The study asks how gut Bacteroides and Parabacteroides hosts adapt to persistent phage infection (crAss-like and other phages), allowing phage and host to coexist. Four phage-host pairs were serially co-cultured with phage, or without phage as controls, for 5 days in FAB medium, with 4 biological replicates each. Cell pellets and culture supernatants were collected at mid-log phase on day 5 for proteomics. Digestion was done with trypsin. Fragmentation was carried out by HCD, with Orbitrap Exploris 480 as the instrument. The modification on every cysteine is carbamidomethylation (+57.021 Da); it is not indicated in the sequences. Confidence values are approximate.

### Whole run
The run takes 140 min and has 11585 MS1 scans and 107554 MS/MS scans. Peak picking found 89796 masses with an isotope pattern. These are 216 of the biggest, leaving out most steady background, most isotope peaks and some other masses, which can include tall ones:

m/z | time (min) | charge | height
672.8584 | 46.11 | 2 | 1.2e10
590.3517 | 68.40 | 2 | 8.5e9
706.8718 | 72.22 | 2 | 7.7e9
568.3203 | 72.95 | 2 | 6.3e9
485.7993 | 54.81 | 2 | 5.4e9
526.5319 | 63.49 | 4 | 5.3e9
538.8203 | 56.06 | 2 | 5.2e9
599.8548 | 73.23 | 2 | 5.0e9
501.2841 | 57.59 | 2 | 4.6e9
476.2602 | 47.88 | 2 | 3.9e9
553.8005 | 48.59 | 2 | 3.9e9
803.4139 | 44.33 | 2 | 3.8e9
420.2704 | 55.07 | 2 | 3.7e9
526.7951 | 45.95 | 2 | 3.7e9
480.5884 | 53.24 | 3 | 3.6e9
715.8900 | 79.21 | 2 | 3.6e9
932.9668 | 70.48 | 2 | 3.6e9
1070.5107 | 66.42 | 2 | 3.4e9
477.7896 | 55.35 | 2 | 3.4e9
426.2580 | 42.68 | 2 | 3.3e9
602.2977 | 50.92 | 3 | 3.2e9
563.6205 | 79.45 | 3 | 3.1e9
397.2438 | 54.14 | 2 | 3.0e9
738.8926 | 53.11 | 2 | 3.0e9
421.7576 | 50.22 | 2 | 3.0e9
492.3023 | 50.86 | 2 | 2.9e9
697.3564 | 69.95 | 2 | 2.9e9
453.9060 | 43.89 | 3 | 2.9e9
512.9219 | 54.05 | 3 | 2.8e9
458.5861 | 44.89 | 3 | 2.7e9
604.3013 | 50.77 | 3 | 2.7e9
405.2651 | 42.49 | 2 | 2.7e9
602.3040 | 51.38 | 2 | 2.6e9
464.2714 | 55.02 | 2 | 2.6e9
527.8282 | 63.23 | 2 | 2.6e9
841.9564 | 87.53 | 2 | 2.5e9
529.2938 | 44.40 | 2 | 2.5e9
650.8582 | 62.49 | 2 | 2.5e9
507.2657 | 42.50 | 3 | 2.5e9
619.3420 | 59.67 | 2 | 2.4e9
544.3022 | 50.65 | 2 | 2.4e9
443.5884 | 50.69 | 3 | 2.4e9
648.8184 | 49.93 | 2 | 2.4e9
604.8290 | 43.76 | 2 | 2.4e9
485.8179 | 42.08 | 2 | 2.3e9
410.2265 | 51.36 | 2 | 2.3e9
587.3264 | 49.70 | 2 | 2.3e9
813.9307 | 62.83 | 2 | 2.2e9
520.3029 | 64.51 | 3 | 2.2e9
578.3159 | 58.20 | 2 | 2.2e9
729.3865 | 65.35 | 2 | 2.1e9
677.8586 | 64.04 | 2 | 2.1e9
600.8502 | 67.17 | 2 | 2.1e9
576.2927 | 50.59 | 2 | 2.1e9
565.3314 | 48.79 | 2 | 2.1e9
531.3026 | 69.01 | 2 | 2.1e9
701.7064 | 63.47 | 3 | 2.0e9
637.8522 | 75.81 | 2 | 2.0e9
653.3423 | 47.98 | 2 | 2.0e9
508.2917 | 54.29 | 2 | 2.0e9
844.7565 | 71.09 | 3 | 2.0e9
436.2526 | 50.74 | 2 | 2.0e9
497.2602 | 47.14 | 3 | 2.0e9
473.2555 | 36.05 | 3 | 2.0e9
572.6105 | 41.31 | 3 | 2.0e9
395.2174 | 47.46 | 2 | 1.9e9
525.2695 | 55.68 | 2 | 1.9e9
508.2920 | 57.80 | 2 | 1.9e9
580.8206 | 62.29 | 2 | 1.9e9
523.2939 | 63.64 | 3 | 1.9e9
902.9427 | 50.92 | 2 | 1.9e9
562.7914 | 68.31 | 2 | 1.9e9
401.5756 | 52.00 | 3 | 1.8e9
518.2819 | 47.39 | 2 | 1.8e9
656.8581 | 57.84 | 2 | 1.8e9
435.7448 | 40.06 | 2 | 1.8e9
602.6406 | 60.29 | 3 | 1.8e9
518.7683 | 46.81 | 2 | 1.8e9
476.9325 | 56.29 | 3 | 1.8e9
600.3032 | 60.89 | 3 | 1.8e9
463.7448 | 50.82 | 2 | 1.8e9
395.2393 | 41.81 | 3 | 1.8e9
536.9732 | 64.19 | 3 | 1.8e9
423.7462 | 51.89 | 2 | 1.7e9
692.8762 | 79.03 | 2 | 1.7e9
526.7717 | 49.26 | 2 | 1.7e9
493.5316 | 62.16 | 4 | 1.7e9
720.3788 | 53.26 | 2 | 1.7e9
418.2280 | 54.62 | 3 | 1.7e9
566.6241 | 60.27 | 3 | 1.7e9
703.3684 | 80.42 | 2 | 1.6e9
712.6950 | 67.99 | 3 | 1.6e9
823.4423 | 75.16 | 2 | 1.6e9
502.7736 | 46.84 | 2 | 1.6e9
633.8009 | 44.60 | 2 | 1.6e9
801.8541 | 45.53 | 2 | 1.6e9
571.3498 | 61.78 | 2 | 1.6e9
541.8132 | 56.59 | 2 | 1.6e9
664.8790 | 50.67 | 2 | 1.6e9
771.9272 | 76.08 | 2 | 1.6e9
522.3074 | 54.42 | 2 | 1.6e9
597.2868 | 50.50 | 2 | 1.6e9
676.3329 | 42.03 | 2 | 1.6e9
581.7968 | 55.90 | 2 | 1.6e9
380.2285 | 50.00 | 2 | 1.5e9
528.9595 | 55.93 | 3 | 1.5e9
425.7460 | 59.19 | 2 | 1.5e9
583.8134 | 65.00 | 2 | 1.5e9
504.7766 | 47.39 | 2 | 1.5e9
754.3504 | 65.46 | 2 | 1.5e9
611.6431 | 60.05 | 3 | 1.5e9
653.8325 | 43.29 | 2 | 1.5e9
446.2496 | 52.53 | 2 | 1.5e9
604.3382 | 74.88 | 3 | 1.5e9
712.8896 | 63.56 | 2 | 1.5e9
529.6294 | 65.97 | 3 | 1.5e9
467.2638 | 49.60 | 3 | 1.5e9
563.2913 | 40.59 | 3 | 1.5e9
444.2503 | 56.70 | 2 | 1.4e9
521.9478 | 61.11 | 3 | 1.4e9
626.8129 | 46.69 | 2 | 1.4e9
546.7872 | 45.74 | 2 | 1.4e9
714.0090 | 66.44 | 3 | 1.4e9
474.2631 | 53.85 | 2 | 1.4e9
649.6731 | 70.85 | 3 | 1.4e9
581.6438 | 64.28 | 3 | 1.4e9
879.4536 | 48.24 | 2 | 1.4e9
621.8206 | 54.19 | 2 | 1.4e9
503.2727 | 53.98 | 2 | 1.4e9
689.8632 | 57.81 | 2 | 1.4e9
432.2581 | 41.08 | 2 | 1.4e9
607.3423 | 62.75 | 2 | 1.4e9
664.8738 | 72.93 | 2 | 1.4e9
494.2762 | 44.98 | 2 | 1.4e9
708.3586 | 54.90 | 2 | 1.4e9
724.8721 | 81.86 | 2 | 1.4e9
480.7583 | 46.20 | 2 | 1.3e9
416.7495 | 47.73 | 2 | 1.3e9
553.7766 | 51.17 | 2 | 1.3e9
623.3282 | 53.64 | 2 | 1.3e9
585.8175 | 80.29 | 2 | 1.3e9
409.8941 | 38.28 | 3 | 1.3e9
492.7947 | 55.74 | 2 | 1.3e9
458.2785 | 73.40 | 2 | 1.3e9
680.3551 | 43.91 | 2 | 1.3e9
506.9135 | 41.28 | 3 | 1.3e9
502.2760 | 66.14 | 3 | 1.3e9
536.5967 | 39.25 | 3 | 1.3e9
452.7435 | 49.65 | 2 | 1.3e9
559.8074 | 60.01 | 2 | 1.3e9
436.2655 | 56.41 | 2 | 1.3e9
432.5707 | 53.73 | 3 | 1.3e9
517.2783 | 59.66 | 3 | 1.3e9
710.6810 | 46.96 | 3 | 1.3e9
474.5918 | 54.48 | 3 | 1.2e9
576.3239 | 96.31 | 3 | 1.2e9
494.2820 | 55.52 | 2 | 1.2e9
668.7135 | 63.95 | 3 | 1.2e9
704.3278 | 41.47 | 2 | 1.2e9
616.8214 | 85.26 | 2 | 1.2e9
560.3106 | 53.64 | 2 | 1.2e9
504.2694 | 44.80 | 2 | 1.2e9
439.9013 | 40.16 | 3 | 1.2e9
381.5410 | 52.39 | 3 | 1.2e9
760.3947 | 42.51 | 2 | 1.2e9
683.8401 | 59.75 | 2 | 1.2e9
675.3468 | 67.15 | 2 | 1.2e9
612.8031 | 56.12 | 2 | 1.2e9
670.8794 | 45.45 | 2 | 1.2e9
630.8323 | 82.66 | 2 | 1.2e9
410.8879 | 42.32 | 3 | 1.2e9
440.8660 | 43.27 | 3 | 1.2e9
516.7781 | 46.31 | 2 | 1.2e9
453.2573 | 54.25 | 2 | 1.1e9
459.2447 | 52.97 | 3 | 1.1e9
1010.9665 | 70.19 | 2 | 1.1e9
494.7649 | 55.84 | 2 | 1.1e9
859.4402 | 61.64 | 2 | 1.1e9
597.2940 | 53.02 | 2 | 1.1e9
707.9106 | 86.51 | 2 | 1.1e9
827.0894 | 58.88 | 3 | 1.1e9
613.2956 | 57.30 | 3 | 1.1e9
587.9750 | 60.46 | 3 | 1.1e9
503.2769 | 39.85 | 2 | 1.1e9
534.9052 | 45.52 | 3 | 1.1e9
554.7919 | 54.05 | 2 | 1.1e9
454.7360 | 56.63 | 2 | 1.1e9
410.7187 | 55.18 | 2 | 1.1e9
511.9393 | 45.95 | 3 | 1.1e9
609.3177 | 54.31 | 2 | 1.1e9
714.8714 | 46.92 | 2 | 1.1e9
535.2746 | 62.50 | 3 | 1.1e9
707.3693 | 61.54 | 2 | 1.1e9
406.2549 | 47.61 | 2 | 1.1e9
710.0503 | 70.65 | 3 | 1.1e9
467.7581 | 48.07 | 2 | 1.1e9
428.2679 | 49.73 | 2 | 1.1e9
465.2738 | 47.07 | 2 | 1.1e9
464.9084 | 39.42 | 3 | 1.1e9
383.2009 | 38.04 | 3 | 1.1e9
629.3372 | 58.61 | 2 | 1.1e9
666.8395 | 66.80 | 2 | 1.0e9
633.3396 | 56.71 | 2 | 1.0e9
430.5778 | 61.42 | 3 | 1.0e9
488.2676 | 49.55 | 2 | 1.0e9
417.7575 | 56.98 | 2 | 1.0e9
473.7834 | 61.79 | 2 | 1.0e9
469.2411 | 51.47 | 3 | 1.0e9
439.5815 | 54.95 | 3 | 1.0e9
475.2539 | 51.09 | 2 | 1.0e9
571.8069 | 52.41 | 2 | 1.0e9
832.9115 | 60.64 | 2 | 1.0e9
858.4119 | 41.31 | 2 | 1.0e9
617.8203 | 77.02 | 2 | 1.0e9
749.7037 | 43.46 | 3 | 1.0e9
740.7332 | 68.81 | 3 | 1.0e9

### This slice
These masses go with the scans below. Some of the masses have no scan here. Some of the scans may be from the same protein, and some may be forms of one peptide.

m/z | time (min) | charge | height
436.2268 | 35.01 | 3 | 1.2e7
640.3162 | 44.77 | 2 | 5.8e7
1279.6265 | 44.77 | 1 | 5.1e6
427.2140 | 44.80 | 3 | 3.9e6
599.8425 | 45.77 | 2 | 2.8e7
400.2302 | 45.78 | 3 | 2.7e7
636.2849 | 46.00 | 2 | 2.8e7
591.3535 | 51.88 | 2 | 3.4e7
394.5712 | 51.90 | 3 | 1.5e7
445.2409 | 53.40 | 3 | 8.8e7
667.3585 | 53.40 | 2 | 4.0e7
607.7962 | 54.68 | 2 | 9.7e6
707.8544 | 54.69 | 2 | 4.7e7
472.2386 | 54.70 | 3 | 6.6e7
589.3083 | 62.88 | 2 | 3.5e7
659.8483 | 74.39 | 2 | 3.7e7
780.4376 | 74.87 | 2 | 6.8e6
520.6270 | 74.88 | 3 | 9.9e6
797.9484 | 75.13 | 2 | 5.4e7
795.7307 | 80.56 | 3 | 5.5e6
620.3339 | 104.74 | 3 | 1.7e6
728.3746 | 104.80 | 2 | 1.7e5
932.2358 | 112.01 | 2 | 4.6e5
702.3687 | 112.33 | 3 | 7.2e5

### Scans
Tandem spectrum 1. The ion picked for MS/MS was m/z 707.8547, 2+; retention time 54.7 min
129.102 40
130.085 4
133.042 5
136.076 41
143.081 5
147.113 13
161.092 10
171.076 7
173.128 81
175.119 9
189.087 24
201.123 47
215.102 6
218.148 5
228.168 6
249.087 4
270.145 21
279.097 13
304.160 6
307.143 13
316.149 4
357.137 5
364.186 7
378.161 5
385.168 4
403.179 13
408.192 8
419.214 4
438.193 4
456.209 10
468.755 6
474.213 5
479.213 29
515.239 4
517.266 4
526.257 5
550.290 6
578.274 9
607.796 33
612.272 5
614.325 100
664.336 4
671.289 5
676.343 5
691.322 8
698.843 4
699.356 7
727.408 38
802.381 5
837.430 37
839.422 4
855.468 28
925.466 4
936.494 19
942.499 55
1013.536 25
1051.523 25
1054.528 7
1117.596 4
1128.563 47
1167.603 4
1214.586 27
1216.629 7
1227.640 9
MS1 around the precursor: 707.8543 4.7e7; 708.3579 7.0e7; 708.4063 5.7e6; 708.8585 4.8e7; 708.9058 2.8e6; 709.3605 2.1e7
Best candidate: SLYDVKPGFTCK, probability 99%
Protein: Efflux transporter, RND family, MFP subunit (HMPREF2531_00481, A0A139LTW5, Bacteroides intestinalis)
Interpreted peaks: y1 = 147.113, y2 = 307.143, y3 = 408.192, y7 = 837.430, y7^2+ = 419.214, y8 = 936.494, y8^2+ = 468.755, y9 = 1051.523, y10 = 1214.586, y10^2+ = 607.796, y11^2+ = 664.336, b2 = 201.123, b3 = 364.186, b4 = 479.213, b5 = 578.274, y1-H2O = 129.102, y1-NH3 = 130.085, y6-H2O = 691.322, y9-H2O^2+ = 517.266, a2 = 173.128, a5 = 550.290, p-H2O^2+ = 698.843, internal DV = 215.102, internal VK = 228.168, internal YD = 279.097, immonium C(cam) = 133.042, immonium Y = 136.076
Probable second peptide in the scan: STVDASQLPNVER (2+, m/z 708.36): y1 = 175.119, b2 = 189.087, y2 = 304.160, b4 = 403.179, y5 = 614.325, y6 = 727.408, y7 = 855.468, y8 = 942.499, y9 = 1013.536, y10 = 1128.563

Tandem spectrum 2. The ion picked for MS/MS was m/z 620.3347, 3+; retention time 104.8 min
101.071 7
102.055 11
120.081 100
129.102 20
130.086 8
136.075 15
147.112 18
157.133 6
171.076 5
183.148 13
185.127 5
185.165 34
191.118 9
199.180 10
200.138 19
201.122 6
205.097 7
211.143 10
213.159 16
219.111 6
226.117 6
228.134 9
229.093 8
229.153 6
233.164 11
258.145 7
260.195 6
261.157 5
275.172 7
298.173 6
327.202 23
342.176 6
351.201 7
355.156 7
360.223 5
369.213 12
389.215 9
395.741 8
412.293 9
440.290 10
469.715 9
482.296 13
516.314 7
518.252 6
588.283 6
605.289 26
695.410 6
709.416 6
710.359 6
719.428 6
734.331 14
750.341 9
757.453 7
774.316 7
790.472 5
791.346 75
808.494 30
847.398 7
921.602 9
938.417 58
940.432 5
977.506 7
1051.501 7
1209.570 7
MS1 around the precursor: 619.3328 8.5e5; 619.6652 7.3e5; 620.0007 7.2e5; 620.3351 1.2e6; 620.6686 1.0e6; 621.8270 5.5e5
Best candidate: LVNIPLSAIFGESENQK, probability 99%
Protein: Efflux transporter, RND family, MFP subunit (HMPREF2531_00481, A0A139LTW5, Bacteroides intestinalis)
Interpreted peaks: y1 = 147.112, y2 = 275.172, y3 = 389.215, y4 = 518.252, y5 = 605.289, y6 = 734.331, y7 = 791.346, y8 = 938.417, y8^2+ = 469.715, y9 = 1051.501, y11 = 1209.570, y13^2+ = 710.359, b2 = 213.159, b3 = 327.202, b4 = 440.290, b8 = 808.494, y1-H2O = 129.102, y1-NH3 = 130.086, y2-NH3 = 258.145, y7-NH3 = 774.316, b8-H2O = 790.472, a2 = 185.165, a4 = 412.293, internal AI-CO = 157.133, internal IP-CO = 183.148, internal AI = 185.127, internal NI-CO = 200.138, internal LS = 201.122, internal FG = 205.097, internal IP = 211.143, internal NI = 228.134, internal IF-CO = 233.164, internal IF = 261.157, internal PLSA = 369.213, internal PLSAI = 482.296, immonium Q = 101.071, immonium E = 102.055, immonium F = 120.081

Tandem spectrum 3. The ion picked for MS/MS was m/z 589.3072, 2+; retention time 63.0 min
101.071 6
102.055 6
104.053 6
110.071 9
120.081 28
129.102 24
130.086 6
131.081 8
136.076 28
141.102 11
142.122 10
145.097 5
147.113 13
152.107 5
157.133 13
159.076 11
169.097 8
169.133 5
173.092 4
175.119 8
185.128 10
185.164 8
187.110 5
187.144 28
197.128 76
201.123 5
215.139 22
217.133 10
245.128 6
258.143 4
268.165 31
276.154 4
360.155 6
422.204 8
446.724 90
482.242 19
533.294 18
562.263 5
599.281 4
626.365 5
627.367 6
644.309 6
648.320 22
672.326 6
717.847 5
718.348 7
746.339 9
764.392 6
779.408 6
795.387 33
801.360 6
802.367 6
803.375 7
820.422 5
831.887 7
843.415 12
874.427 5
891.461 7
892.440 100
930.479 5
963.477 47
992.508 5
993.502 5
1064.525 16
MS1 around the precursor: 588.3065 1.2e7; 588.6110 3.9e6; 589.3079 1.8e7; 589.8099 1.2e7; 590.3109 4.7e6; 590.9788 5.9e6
Best candidate: LTAPFDGSIEK, probability 99%
Protein: Efflux transporter, RND family, MFP subunit (HMPREF2531_00481, A0A139LTW5, Bacteroides intestinalis)
Interpreted peaks: y1 = 147.113, y2 = 276.154, y5 = 533.294, y6 = 648.320, y7 = 795.387, y8 = 892.440, y8^2+ = 446.724, y9 = 963.477, y9^2+ = 482.242, y10 = 1064.525, b2 = 215.139, y1-H2O = 129.102, y1-NH3 = 130.086, y2-H2O = 258.143, y8-H2O = 874.427, b2-H2O = 197.128, b3-H2O = 268.165, a2 = 187.144, internal AP-CO = 141.102, internal TA-CO = 145.097, internal AP = 169.097, internal TA = 173.092, internal SI = 201.123, internal PF-CO = 217.133, internal PF = 245.128, internal PFD = 360.155, immonium E = 102.055, immonium F = 120.081

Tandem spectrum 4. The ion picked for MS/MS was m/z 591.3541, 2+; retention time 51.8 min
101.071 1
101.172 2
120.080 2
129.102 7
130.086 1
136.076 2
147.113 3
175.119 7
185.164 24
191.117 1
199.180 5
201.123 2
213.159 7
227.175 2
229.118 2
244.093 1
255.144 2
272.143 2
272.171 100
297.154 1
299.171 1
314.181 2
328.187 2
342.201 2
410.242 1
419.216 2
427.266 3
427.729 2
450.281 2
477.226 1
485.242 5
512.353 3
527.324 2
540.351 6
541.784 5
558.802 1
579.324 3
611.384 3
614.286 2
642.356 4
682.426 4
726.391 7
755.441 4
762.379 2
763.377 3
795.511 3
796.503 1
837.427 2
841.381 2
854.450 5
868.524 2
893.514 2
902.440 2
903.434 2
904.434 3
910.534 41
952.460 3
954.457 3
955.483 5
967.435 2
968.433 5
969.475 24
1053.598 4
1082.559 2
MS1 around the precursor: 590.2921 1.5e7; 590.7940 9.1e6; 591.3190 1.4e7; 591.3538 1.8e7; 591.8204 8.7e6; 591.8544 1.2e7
Best candidate: KGQLIAAIDPR, probability 99%
Protein: Efflux transporter, RND family, MFP subunit (HMPREF2531_00481, A0A139LTW5, Bacteroides intestinalis)
Interpreted peaks: y1 = 175.119, y2 = 272.171, y6 = 642.356, y7 = 755.441, y8 = 868.524, y10 = 1053.598, b3 = 314.181, b4 = 427.266, b5 = 540.351, b6 = 611.384, b7 = 682.426, b8 = 795.511, b9 = 910.534, y2-NH3 = 255.144, b3-NH3 = 297.154, b4-NH3 = 410.242, b9-NH3 = 893.514, a5 = 512.353, internal LI-CO = 199.180, internal ID-CO = 201.123, internal LI = 227.175, internal ID = 229.118, internal GQL = 299.171, immonium Q = 101.071
Probable second peptide in the scan: VIDQFEFRK (2+, m/z 591.32): y1 = 147.113, b2 = 213.159, b3 = 328.187, y3 = 450.281, y4 = 579.324, y5 = 726.391, y6 = 854.450, y7 = 969.475, y8 = 1082.559

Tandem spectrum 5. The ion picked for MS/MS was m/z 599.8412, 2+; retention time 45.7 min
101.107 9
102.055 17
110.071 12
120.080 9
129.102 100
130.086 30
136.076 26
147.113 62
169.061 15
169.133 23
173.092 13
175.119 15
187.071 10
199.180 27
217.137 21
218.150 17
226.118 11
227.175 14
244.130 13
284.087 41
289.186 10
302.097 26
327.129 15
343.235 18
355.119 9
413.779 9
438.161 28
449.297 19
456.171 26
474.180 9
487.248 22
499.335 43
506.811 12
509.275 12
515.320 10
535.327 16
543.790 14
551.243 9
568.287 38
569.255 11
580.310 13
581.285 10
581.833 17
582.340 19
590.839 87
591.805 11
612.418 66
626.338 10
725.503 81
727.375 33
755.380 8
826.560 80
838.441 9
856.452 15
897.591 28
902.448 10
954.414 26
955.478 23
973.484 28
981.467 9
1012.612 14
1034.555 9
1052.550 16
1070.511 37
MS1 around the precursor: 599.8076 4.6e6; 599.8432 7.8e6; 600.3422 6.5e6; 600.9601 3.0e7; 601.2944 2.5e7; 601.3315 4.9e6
Best candidate: EGDATLIRPVK, probability 99%
Protein: Efflux transporter, RND family, MFP subunit (HMPREF2531_00481, A0A139LTW5, Bacteroides intestinalis)
Interpreted peaks: y1 = 147.113, y3 = 343.235, y4 = 499.335, y5 = 612.418, y6 = 725.503, y7^2+ = 413.779, y8 = 897.591, y8^2+ = 449.297, y9 = 1012.612, y9^2+ = 506.811, y10^2+ = 535.327, b2 = 187.071, b3 = 302.097, b5 = 474.180, b8 = 856.452, y1-H2O = 129.102, y1-NH3 = 130.086, b2-H2O = 169.061, b3-H2O = 284.087, b5-H2O = 456.171, b6-H2O = 569.255, b8-H2O = 838.441, b10-H2O = 1034.555, a1 = 102.055, p-H2O^2+ = 590.839, internal AT = 173.092, internal LI-CO = 199.180, internal LI = 227.175, immonium K = 101.107
Probable second peptide in the scan: KDEVFAGYAAK (2+, m/z 599.81): y2 = 218.150, b2 = 244.130, y3 = 289.186, y5 = 509.275, y6 = 580.310, y7 = 727.375, b9 = 981.467, y10 = 1070.511

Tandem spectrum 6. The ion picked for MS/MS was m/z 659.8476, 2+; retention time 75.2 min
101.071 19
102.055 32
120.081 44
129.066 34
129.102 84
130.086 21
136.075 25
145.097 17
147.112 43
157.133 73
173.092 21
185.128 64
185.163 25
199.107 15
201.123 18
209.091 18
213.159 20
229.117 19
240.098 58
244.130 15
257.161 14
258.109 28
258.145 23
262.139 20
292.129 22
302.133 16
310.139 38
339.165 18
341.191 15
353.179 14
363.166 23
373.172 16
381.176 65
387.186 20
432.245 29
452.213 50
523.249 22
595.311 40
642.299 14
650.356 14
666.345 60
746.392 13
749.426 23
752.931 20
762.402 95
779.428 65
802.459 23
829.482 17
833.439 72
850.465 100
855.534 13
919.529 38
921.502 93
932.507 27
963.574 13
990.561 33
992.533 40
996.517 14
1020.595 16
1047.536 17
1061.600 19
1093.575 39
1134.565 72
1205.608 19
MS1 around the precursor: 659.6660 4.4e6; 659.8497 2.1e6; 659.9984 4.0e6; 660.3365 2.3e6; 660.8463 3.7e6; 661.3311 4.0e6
Best candidate: LASDVAPFLEEK, probability 99%
Protein: Efflux transporter, RND family, MFP subunit (HMPREF2531_00481, A0A139LTW5, Bacteroides intestinalis)
Interpreted peaks: y1 = 147.112, y6 = 762.402, y7 = 833.439, y8 = 932.507, y9 = 1047.536, y10 = 1134.565, y11 = 1205.608, b2 = 185.128, b4 = 387.186, y1-H2O = 129.102, y1-NH3 = 130.086, y2-H2O = 258.145, a2 = 157.133, internal SDV = 302.133, internal ASDV = 373.172, immonium E = 102.055, immonium F = 120.081
Probable second peptide in the scan: EQVEEEATAAGIVDM[Oxidation]IKK (3+, m/z 659.67): b2 = 258.109, y5 = 650.356, y6 = 749.426, y8 = 919.529, y9 = 990.561, y10 = 1061.600

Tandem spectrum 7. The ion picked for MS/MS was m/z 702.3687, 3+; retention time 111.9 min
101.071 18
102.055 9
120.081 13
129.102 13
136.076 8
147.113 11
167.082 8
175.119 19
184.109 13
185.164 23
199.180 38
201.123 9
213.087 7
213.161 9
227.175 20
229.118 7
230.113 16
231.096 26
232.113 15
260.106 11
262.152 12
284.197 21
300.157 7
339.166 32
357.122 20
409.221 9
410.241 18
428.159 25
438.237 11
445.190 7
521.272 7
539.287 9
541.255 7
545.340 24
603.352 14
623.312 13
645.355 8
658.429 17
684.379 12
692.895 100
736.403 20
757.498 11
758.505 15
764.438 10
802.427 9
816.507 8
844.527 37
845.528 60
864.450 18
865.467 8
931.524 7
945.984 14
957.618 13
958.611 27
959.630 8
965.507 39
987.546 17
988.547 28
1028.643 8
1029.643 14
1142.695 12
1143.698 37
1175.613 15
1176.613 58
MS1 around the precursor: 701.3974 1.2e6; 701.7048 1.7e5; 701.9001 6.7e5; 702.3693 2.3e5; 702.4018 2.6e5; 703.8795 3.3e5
Best candidate: none found
Part of the spectrum fits: QMNALSVLGLLSR (2+, m/z 701.40): y1 = 175.119, b2 = 260.106, y2 = 262.152, b4 = 445.190, y5 = 545.340, y6 = 658.429, y7 = 757.498, y8 = 844.527, y10 = 1028.643, y11 = 1142.695

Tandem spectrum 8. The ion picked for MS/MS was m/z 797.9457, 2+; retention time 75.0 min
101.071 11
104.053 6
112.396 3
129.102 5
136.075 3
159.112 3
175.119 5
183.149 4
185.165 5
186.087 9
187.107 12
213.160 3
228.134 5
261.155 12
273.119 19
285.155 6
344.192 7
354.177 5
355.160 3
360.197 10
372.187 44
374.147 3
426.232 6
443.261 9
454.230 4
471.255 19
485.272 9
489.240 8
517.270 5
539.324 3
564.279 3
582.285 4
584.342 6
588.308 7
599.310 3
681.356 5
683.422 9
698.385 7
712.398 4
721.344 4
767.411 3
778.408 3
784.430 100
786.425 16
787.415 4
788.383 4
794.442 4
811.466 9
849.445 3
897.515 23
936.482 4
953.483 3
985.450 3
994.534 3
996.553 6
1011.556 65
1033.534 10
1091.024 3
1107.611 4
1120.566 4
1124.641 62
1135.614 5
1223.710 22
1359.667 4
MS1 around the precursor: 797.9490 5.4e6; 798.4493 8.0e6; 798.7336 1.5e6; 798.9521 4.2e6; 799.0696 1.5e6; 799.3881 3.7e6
Best candidate: VSGQVINLPVVEGQR, probability 99%
Protein: Efflux transporter, RND family, MFP subunit (HMPREF2531_00481, A0A139LTW5, Bacteroides intestinalis)
Interpreted peaks: y1 = 175.119, y3 = 360.197, y4 = 489.240, y5 = 588.308, y7 = 784.430, y8 = 897.515, y9 = 1011.556, y10 = 1124.641, y11 = 1223.710, b2 = 187.107, b4 = 372.187, b5 = 471.255, b6 = 584.342, b7 = 698.385, b8 = 811.466, y7-NH3 = 767.411, y9-NH3 = 994.534, y10-NH3 = 1107.611, b4-H2O = 354.177, b4-NH3 = 355.160, b5-NH3 = 454.230, b7-NH3 = 681.356, b8-NH3 = 794.442, a2 = 159.112, a4 = 344.192, a5 = 443.261, internal VI-CO = 185.165, internal GQ = 186.087, internal VI = 213.160, internal QV = 228.134, internal SGQ = 273.119, internal GQV = 285.155, immonium Q = 101.071
Probable second peptide in the scan: MNQLSDRLNSLSPSATLAMSQK (3+, m/z 798.07): b3 = 374.147, y5 = 564.279, y7 = 778.408, y8 = 849.445, y9 = 936.482, y10 = 1033.534, y11 = 1120.566, b12 = 1359.667

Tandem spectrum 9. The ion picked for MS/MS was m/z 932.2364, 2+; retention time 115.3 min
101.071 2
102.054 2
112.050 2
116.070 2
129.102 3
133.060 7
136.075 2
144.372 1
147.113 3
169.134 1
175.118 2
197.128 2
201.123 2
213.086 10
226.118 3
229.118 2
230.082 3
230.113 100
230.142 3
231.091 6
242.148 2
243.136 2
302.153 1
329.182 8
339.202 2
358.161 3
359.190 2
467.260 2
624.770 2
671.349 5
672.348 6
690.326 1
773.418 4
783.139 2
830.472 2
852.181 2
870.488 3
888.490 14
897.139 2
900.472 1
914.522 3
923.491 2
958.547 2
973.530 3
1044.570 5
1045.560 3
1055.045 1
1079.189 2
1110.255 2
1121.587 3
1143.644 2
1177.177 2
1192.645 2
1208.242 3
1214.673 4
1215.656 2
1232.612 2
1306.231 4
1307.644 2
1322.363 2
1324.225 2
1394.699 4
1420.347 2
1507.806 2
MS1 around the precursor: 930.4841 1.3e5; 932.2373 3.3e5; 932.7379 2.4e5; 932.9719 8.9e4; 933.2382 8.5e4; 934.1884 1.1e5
Best candidate: unknown

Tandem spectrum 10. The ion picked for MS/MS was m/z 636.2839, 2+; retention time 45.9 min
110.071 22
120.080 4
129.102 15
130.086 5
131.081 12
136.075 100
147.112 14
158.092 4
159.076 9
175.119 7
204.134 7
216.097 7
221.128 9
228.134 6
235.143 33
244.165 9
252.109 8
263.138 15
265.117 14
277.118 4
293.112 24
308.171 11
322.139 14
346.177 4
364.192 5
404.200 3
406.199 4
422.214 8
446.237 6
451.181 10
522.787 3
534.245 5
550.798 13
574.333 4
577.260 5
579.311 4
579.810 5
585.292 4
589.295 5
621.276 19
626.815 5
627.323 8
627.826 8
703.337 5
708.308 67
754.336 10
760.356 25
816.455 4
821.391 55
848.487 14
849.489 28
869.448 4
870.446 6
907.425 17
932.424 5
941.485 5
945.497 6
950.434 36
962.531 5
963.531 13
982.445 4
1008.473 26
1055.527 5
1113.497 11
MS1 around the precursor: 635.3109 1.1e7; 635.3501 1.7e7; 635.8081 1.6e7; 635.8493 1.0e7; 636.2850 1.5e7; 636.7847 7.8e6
Best candidate: SAYELSSNNMR, probability 99%
Protein: Efflux transporter, RND family, MFP subunit (HMPREF2531_00481, A0A139LTW5, Bacteroides intestinalis)
Interpreted peaks: y1 = 175.119, y4 = 534.245, y5 = 621.276, y6 = 708.308, y7 = 821.391, y8 = 950.434, y9 = 1113.497, b2 = 159.076, b3 = 322.139, b4 = 451.181, y1-NH3 = 158.092, y8-H2O = 932.424, a2 = 131.081, internal YE-CO = 265.117, internal YE = 293.112, internal YEL = 406.199, immonium Y = 136.075
Probable second peptide in the scan: VYTFGNGQAEGK (2+, m/z 635.81): y1 = 147.112, y2 = 204.134, b2 = 263.138, y6 = 589.295, y7 = 703.337, y8 = 760.356, y9 = 907.425, y10 = 1008.473

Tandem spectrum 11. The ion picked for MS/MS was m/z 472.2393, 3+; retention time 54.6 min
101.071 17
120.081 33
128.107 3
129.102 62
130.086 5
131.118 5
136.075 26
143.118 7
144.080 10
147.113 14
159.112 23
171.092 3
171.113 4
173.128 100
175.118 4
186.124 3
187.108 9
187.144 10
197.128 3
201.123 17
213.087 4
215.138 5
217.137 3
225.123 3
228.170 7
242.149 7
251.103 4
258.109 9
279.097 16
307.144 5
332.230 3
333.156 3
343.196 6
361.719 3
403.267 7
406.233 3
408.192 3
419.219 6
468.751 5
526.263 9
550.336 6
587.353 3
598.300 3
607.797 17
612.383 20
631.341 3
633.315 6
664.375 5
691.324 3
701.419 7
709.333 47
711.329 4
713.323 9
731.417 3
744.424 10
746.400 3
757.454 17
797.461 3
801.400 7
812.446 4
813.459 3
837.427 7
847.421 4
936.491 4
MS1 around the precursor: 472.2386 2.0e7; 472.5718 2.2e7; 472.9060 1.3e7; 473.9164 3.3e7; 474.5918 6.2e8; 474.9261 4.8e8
Same neutral mass as scan 1, at another charge and at about the same time. Recurring here: scan 1's y1, y2, y3, y7, y7^2+, y8, y8^2+ and y10^2+.
Best candidate: SLYDVKPGFTCK, probability 99%
Protein: Efflux transporter, RND family, MFP subunit (HMPREF2531_00481, A0A139LTW5, Bacteroides intestinalis)
Interpreted peaks: y1 = 147.113, y2 = 307.144, y3 = 408.192, y6 = 709.333, y7 = 837.427, y7^2+ = 419.219, y8 = 936.491, y8^2+ = 468.751, y9^2+ = 526.263, y10^2+ = 607.797, b2 = 201.123, y1-H2O = 129.102, y1-NH3 = 130.086, y6-H2O = 691.324, a2 = 173.128, internal VK = 228.170, internal YD-CO = 251.103, internal YD = 279.097, internal DVK = 343.196, immonium F = 120.081, immonium Y = 136.075
Probable second peptide in the scan: M[Oxidation]TIDQFNFAGKK (3+, m/z 472.57): y3 = 332.230, y4 = 403.267, y5 = 550.336, y6 = 664.375

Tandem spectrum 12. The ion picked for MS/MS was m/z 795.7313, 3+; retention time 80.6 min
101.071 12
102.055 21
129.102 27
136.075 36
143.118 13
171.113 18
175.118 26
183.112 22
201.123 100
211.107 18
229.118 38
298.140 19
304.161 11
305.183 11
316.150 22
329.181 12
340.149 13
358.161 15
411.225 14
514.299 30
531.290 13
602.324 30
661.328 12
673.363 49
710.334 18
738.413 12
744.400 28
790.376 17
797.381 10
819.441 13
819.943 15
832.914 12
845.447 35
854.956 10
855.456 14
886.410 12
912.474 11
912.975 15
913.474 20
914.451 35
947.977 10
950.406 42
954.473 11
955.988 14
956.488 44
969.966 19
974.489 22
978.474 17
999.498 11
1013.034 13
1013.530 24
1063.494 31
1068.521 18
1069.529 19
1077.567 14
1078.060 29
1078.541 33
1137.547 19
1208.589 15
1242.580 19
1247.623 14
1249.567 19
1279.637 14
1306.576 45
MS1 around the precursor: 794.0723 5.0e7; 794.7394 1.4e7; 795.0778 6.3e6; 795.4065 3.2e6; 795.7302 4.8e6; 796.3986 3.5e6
Best candidate: DISLQYAADKAAYETAAAQVER with an M+1 precursor, probability 99%
Protein: Efflux transporter, RND family, MFP subunit (HMPREF2531_00481, A0A139LTW5, Bacteroides intestinalis)
Interpreted peaks: y1 = 175.118, y2 = 304.161, y4 = 531.290, y5 = 602.324, y6 = 673.363, y7 = 744.400, y8 = 845.447, y9 = 974.489, y10 = 1137.547, y11 = 1208.589, y12 = 1279.637, y16^2+ = 832.914, y17^2+ = 914.451, y18^2+ = 978.474, y20^2+ = 1078.541, b2 = 229.118, b3 = 316.150, b12 = 1247.623, y18-NH3^2+ = 969.966, y20-H2O^2+ = 1069.529, b2-H2O = 211.107, b3-H2O = 298.140, b4-H2O = 411.225, a2 = 201.123, internal SLQ = 329.181, immonium Q = 101.071, immonium E = 102.055, immonium Y = 136.075

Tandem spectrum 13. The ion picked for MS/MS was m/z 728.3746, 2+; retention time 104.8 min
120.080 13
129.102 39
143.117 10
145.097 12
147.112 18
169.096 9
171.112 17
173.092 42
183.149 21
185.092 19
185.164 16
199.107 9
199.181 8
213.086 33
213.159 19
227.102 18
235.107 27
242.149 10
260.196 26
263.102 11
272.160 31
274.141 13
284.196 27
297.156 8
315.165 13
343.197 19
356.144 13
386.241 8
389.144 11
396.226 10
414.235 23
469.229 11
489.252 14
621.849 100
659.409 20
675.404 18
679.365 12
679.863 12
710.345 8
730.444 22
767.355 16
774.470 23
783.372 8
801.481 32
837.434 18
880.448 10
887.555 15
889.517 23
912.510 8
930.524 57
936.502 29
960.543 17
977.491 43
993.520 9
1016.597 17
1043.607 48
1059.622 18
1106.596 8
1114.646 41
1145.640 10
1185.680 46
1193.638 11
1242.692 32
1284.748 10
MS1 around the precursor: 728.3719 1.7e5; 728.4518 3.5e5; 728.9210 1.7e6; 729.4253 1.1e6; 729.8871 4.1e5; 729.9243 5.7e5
Best candidate: DFSGIVEAVEYVK, probability 90%
Protein: Efflux transporter, RND family, MFP subunit (HMPREF2531_00481, A0A139LTW5, Bacteroides intestinalis)
Interpreted peaks: y1 = 147.112, y7 = 837.434, y8 = 936.502, y11 = 1193.638, b2 = 263.102, y1-H2O = 129.102, b4-H2O = 389.144, a2 = 235.107, immonium F = 120.080
Probable second peptide in the scan: TAVAAIEAAGGSVVKL (2+, m/z 728.92): b2 = 173.092, y2 = 260.196, b3 = 272.160, b4 = 343.197, b5 = 414.235, y7 = 659.409, y8 = 730.444, y9 = 801.481, y10 = 930.524, y11 = 1043.607, y12 = 1114.646, y13 = 1185.680, y14 = 1284.748

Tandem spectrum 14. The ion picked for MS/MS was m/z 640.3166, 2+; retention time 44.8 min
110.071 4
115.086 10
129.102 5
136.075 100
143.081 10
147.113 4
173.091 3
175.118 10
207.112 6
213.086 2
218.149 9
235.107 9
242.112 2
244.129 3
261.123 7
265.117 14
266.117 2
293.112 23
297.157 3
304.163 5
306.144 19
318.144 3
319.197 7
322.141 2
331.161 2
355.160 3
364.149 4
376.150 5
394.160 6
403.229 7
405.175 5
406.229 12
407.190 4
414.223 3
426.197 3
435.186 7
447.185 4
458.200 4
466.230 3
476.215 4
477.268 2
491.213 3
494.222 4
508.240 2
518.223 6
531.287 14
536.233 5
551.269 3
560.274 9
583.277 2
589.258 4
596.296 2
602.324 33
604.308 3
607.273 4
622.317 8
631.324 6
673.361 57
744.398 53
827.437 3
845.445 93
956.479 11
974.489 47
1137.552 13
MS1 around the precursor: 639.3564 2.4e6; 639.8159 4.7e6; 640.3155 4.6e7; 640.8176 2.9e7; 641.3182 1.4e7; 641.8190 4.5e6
Best candidate: AAYETAAAQVER, probability 99%
Protein: Efflux transporter, RND family, MFP subunit (HMPREF2531_00481, A0A139LTW5, Bacteroides intestinalis)
Interpreted peaks: y1 = 175.118, y2 = 304.163, y3 = 403.229, y4 = 531.287, y5 = 602.324, y6 = 673.361, y7 = 744.398, y8 = 845.445, y9 = 974.489, y10 = 1137.552, b2 = 143.081, b3 = 306.144, b4 = 435.186, b5 = 536.233, b6 = 607.273, y8-H2O = 827.437, y8-H2O^2+ = 414.223, y9-H2O = 956.479, y10-H2O^2+ = 560.274, b5-H2O = 518.223, b6-H2O = 589.258, a2 = 115.086, a4 = 407.190, a5 = 508.240, internal TA = 173.091, internal AY-CO = 207.112, internal AY = 235.107, internal TAA = 244.129, internal YE-CO = 265.117, internal YE = 293.112, internal AYE = 364.149, internal YET-H2O = 376.150, internal YET = 394.160, immonium Y = 136.075

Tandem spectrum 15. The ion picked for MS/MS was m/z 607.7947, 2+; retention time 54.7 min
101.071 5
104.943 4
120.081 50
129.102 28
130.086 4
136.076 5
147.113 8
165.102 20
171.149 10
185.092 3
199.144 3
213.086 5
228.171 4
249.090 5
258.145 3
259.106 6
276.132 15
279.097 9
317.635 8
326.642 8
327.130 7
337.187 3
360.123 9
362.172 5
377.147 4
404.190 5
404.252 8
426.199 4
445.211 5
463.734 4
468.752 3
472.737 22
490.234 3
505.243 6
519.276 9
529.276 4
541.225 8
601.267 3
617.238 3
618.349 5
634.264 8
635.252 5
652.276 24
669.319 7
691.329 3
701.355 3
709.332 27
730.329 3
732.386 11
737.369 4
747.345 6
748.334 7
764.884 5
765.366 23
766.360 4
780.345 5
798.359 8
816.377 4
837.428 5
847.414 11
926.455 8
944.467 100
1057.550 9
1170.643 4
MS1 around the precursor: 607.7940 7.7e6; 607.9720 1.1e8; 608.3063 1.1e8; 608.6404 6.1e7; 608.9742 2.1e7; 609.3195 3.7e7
Against scan 1, the neutral mass is about 200.12 Da lighter. The two peak together, so the shorter may have broken off the longer in the ion source. The peaks in common include scan 1's y1, y7 and y8^2+. Shifted by that mass: that scan's b4 to 279.097 (b2 here).
Best candidate: YDVKPGFTCK, probability 75%; other, probability 25%
Protein: Efflux transporter, RND family, MFP subunit (HMPREF2531_00481, A0A139LTW5, Bacteroides intestinalis), if the peptide is right
Interpreted peaks: y1 = 147.113, y6 = 709.332, y7 = 837.428, y8^2+ = 468.752, b2 = 279.097, y1-H2O = 129.102, y1-NH3 = 130.086, y6-H2O = 691.329, immonium F = 120.081, immonium Y = 136.076

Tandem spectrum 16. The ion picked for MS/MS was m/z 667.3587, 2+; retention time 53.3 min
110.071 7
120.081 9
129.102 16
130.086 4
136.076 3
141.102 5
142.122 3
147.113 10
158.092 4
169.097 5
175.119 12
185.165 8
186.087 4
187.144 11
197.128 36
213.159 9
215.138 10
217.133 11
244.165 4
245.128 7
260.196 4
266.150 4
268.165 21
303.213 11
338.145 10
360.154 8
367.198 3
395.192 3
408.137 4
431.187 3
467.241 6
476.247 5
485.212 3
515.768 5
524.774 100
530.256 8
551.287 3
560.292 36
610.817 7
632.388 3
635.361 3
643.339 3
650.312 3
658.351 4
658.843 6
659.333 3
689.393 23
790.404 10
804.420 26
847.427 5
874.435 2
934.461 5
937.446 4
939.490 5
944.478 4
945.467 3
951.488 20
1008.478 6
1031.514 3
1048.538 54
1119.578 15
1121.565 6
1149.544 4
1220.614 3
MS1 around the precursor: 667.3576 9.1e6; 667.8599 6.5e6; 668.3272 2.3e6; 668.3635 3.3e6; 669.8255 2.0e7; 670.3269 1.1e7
Relative to scan 3, this peptide measures about 156.10 Da heavier. The peaks in common include that scan's b2. Shifted by that mass: that scan's y1 to 303.213 (y2 here), y5 to 689.393 (y6 here), y6 to 804.420 (y7 here), y7 to 951.488 (y8 here), y8 to 1048.538 (y9 here).
Best candidate: LTAPFDGSIEKR, probability 99%
Protein: Efflux transporter, RND family, MFP subunit (HMPREF2531_00481, A0A139LTW5, Bacteroides intestinalis)
Interpreted peaks: y1 = 175.119, y2 = 303.213, y6 = 689.393, y7 = 804.420, y8 = 951.488, y8^2+ = 476.247, y9 = 1048.538, y9^2+ = 524.774, y10 = 1119.578, y10^2+ = 560.292, y11 = 1220.614, y11^2+ = 610.817, b2 = 215.138, y1-NH3 = 158.092, y8-NH3 = 934.461, y8-H2O^2+ = 467.241, y9-H2O^2+ = 515.768, y10-H2O^2+ = 551.287, b2-H2O = 197.128, b3-H2O = 268.165, a2 = 187.144, p-H2O^2+ = 658.351, p-NH3^2+ = 658.843, internal AP-CO = 141.102, internal AP = 169.097, internal PF-CO = 217.133, internal PF = 245.128, internal PFD = 360.154, immonium F = 120.081
Probable second peptide in the scan: NATNSGFLPEER (2+, m/z 667.82): b2 = 186.087, y4 = 530.256, y5 = 643.339, y6 = 790.404, y7 = 847.427, y10 = 1149.544

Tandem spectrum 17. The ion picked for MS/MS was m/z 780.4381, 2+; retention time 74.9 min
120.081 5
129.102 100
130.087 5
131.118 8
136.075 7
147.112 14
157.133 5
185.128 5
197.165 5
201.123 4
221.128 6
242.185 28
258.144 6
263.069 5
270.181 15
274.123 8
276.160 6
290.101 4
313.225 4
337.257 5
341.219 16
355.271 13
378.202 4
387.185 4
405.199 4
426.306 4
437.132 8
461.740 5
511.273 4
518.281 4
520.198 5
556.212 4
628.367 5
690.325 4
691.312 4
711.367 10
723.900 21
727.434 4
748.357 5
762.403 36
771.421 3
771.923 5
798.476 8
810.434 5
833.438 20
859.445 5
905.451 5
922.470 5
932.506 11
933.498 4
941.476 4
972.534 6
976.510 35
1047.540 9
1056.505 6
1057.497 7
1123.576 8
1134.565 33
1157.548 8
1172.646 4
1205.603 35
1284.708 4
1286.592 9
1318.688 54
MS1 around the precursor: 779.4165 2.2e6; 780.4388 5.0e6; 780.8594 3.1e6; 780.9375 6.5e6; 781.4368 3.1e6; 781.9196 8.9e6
Relative to scan 6, the neutral mass is about 241.18 Da heavier. Shared peaks include scan 6's y1, y6, y7, y8, y9, y10 and y11. Shifted by that mass: that scan's b2 to 426.306 (b4 here), b4 to 628.367 (b6 here).
Best candidate: IKLASDVAPFLEEK, probability 99%
Protein: Efflux transporter, RND family, MFP subunit (HMPREF2531_00481, A0A139LTW5, Bacteroides intestinalis)
Interpreted peaks: y1 = 147.112, y3 = 405.199, y4 = 518.281, y6 = 762.403, y7 = 833.438, y8 = 932.506, y9 = 1047.540, y10 = 1134.565, y11 = 1205.603, y12 = 1318.688, y13^2+ = 723.900, b2 = 242.185, b3 = 355.271, b4 = 426.306, b6 = 628.367, b7 = 727.434, b8 = 798.476, b12 = 1284.708, y1-H2O = 129.102, y1-NH3 = 130.087, y2-H2O = 258.144, y3-H2O = 387.185, b3-H2O = 337.257, p-H2O^2+ = 771.421, p-NH3^2+ = 771.923, internal LA-CO = 157.133, internal LA = 185.128, internal KLA = 313.225, immonium F = 120.081
Probable second peptide in the scan: LCETDMVGYLSSGK (2+, m/z 780.36): b2 = 274.123, y7 = 711.367, y8 = 810.434, y9 = 941.476, y10 = 1056.505, y11 = 1157.548, y12 = 1286.592

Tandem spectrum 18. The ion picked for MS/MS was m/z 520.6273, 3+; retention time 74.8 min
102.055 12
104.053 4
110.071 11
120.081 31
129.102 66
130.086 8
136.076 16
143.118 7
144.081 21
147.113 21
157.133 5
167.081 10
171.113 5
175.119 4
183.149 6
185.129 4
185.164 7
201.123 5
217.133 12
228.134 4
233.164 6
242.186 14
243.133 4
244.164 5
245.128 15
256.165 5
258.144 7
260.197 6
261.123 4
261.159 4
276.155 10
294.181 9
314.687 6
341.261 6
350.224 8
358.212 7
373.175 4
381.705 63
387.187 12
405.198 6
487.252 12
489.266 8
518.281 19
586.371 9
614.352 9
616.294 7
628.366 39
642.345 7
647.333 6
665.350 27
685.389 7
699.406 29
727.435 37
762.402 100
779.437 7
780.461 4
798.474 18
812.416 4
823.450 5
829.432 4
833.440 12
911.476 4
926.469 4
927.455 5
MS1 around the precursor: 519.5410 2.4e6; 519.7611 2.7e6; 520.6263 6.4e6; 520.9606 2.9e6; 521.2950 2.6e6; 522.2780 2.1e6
The same neutral mass as scan 17, in a different charge state and at about the same time. Recurring here: scan 17's b6, b7, b8, y1, y3, y4, y6 and y7.
Best candidate: IKLASDVAPFLEEK, probability 99%
Protein: Efflux transporter, RND family, MFP subunit (HMPREF2531_00481, A0A139LTW5, Bacteroides intestinalis)
Interpreted peaks: y1 = 147.113, y2 = 276.155, y3 = 405.198, y4 = 518.281, y5 = 665.350, y6 = 762.402, y6^2+ = 381.705, y7 = 833.440, b2 = 242.186, b6 = 628.366, b6^2+ = 314.687, b7 = 727.435, b8 = 798.474, y1-H2O = 129.102, y1-NH3 = 130.086, y2-H2O = 258.144, y3-H2O = 387.187, b8-H2O = 780.461, internal VA-CO = 143.118, internal LA-CO = 157.133, internal VA = 171.113, internal LA = 185.129, internal PF-CO = 217.133, internal FL-CO = 233.164, internal LE = 243.133, internal PF = 245.128, internal FL = 261.159, internal PFL = 358.212, internal ASDV = 373.175, internal PFLE = 487.252, internal PFLEE = 616.294, immonium E = 102.055, immonium F = 120.081

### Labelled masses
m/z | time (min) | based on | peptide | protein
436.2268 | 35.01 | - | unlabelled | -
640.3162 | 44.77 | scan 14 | AAYETAAAQVER | Efflux transporter, RND family, MFP subunit (A0A139LTW5)
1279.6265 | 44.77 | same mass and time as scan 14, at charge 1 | AAYETAAAQVER | Efflux transporter, RND family, MFP subunit (A0A139LTW5)
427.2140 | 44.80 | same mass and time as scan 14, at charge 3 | AAYETAAAQVER | Efflux transporter, RND family, MFP subunit (A0A139LTW5)
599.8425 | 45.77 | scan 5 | EGDATLIRPVK | Efflux transporter, RND family, MFP subunit (A0A139LTW5)
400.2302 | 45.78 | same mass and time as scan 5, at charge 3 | EGDATLIRPVK | Efflux transporter, RND family, MFP subunit (A0A139LTW5)
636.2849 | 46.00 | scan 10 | SAYELSSNNMR | Efflux transporter, RND family, MFP subunit (A0A139LTW5)
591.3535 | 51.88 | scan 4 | KGQLIAAIDPR | Efflux transporter, RND family, MFP subunit (A0A139LTW5)
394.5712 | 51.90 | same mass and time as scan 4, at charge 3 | KGQLIAAIDPR | Efflux transporter, RND family, MFP subunit (A0A139LTW5)
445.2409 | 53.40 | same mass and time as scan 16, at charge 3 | LTAPFDGSIEKR | Efflux transporter, RND family, MFP subunit (A0A139LTW5)
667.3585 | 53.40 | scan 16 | LTAPFDGSIEKR | Efflux transporter, RND family, MFP subunit (A0A139LTW5)
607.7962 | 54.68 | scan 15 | YDVKPGFTCK (uncertain) | Efflux transporter, RND family, MFP subunit (A0A139LTW5), if the peptide is right
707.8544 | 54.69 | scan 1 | SLYDVKPGFTCK | Efflux transporter, RND family, MFP subunit (A0A139LTW5)
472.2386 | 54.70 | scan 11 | SLYDVKPGFTCK | Efflux transporter, RND family, MFP subunit (A0A139LTW5)
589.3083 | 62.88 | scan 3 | LTAPFDGSIEK | Efflux transporter, RND family, MFP subunit (A0A139LTW5)
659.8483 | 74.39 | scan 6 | LASDVAPFLEEK | Efflux transporter, RND family, MFP subunit (A0A139LTW5)
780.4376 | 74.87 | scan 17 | IKLASDVAPFLEEK | Efflux transporter, RND family, MFP subunit (A0A139LTW5)
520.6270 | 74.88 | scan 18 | IKLASDVAPFLEEK | Efflux transporter, RND family, MFP subunit (A0A139LTW5)
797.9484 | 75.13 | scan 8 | VSGQVINLPVVEGQR | Efflux transporter, RND family, MFP subunit (A0A139LTW5)
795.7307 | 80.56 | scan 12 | DISLQYAADKAAYETAAAQVER with an M+1 precursor | Efflux transporter, RND family, MFP subunit (A0A139LTW5)
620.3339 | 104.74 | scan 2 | LVNIPLSAIFGESENQK | Efflux transporter, RND family, MFP subunit (A0A139LTW5)
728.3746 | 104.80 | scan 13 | DFSGIVEAVEYVK | Efflux transporter, RND family, MFP subunit (A0A139LTW5)
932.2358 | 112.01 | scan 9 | unlabelled | -
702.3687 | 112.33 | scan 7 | unlabelled | -

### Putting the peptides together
- Scans 1, 2, 3, 4, 5, 6, 8, 10, 11, 12, 13, 14, 16, 17 and 18: 13 peptides of Efflux transporter, RND family, MFP subunit (HMPREF2531_00481, A0A139LTW5, Bacteroides intestinalis). These scans cover residues 23-33, 46-58, 63-77, 80-112, 139-149, 153-164 and 251-293 of its 350 residues. Scan 15 may belong here too.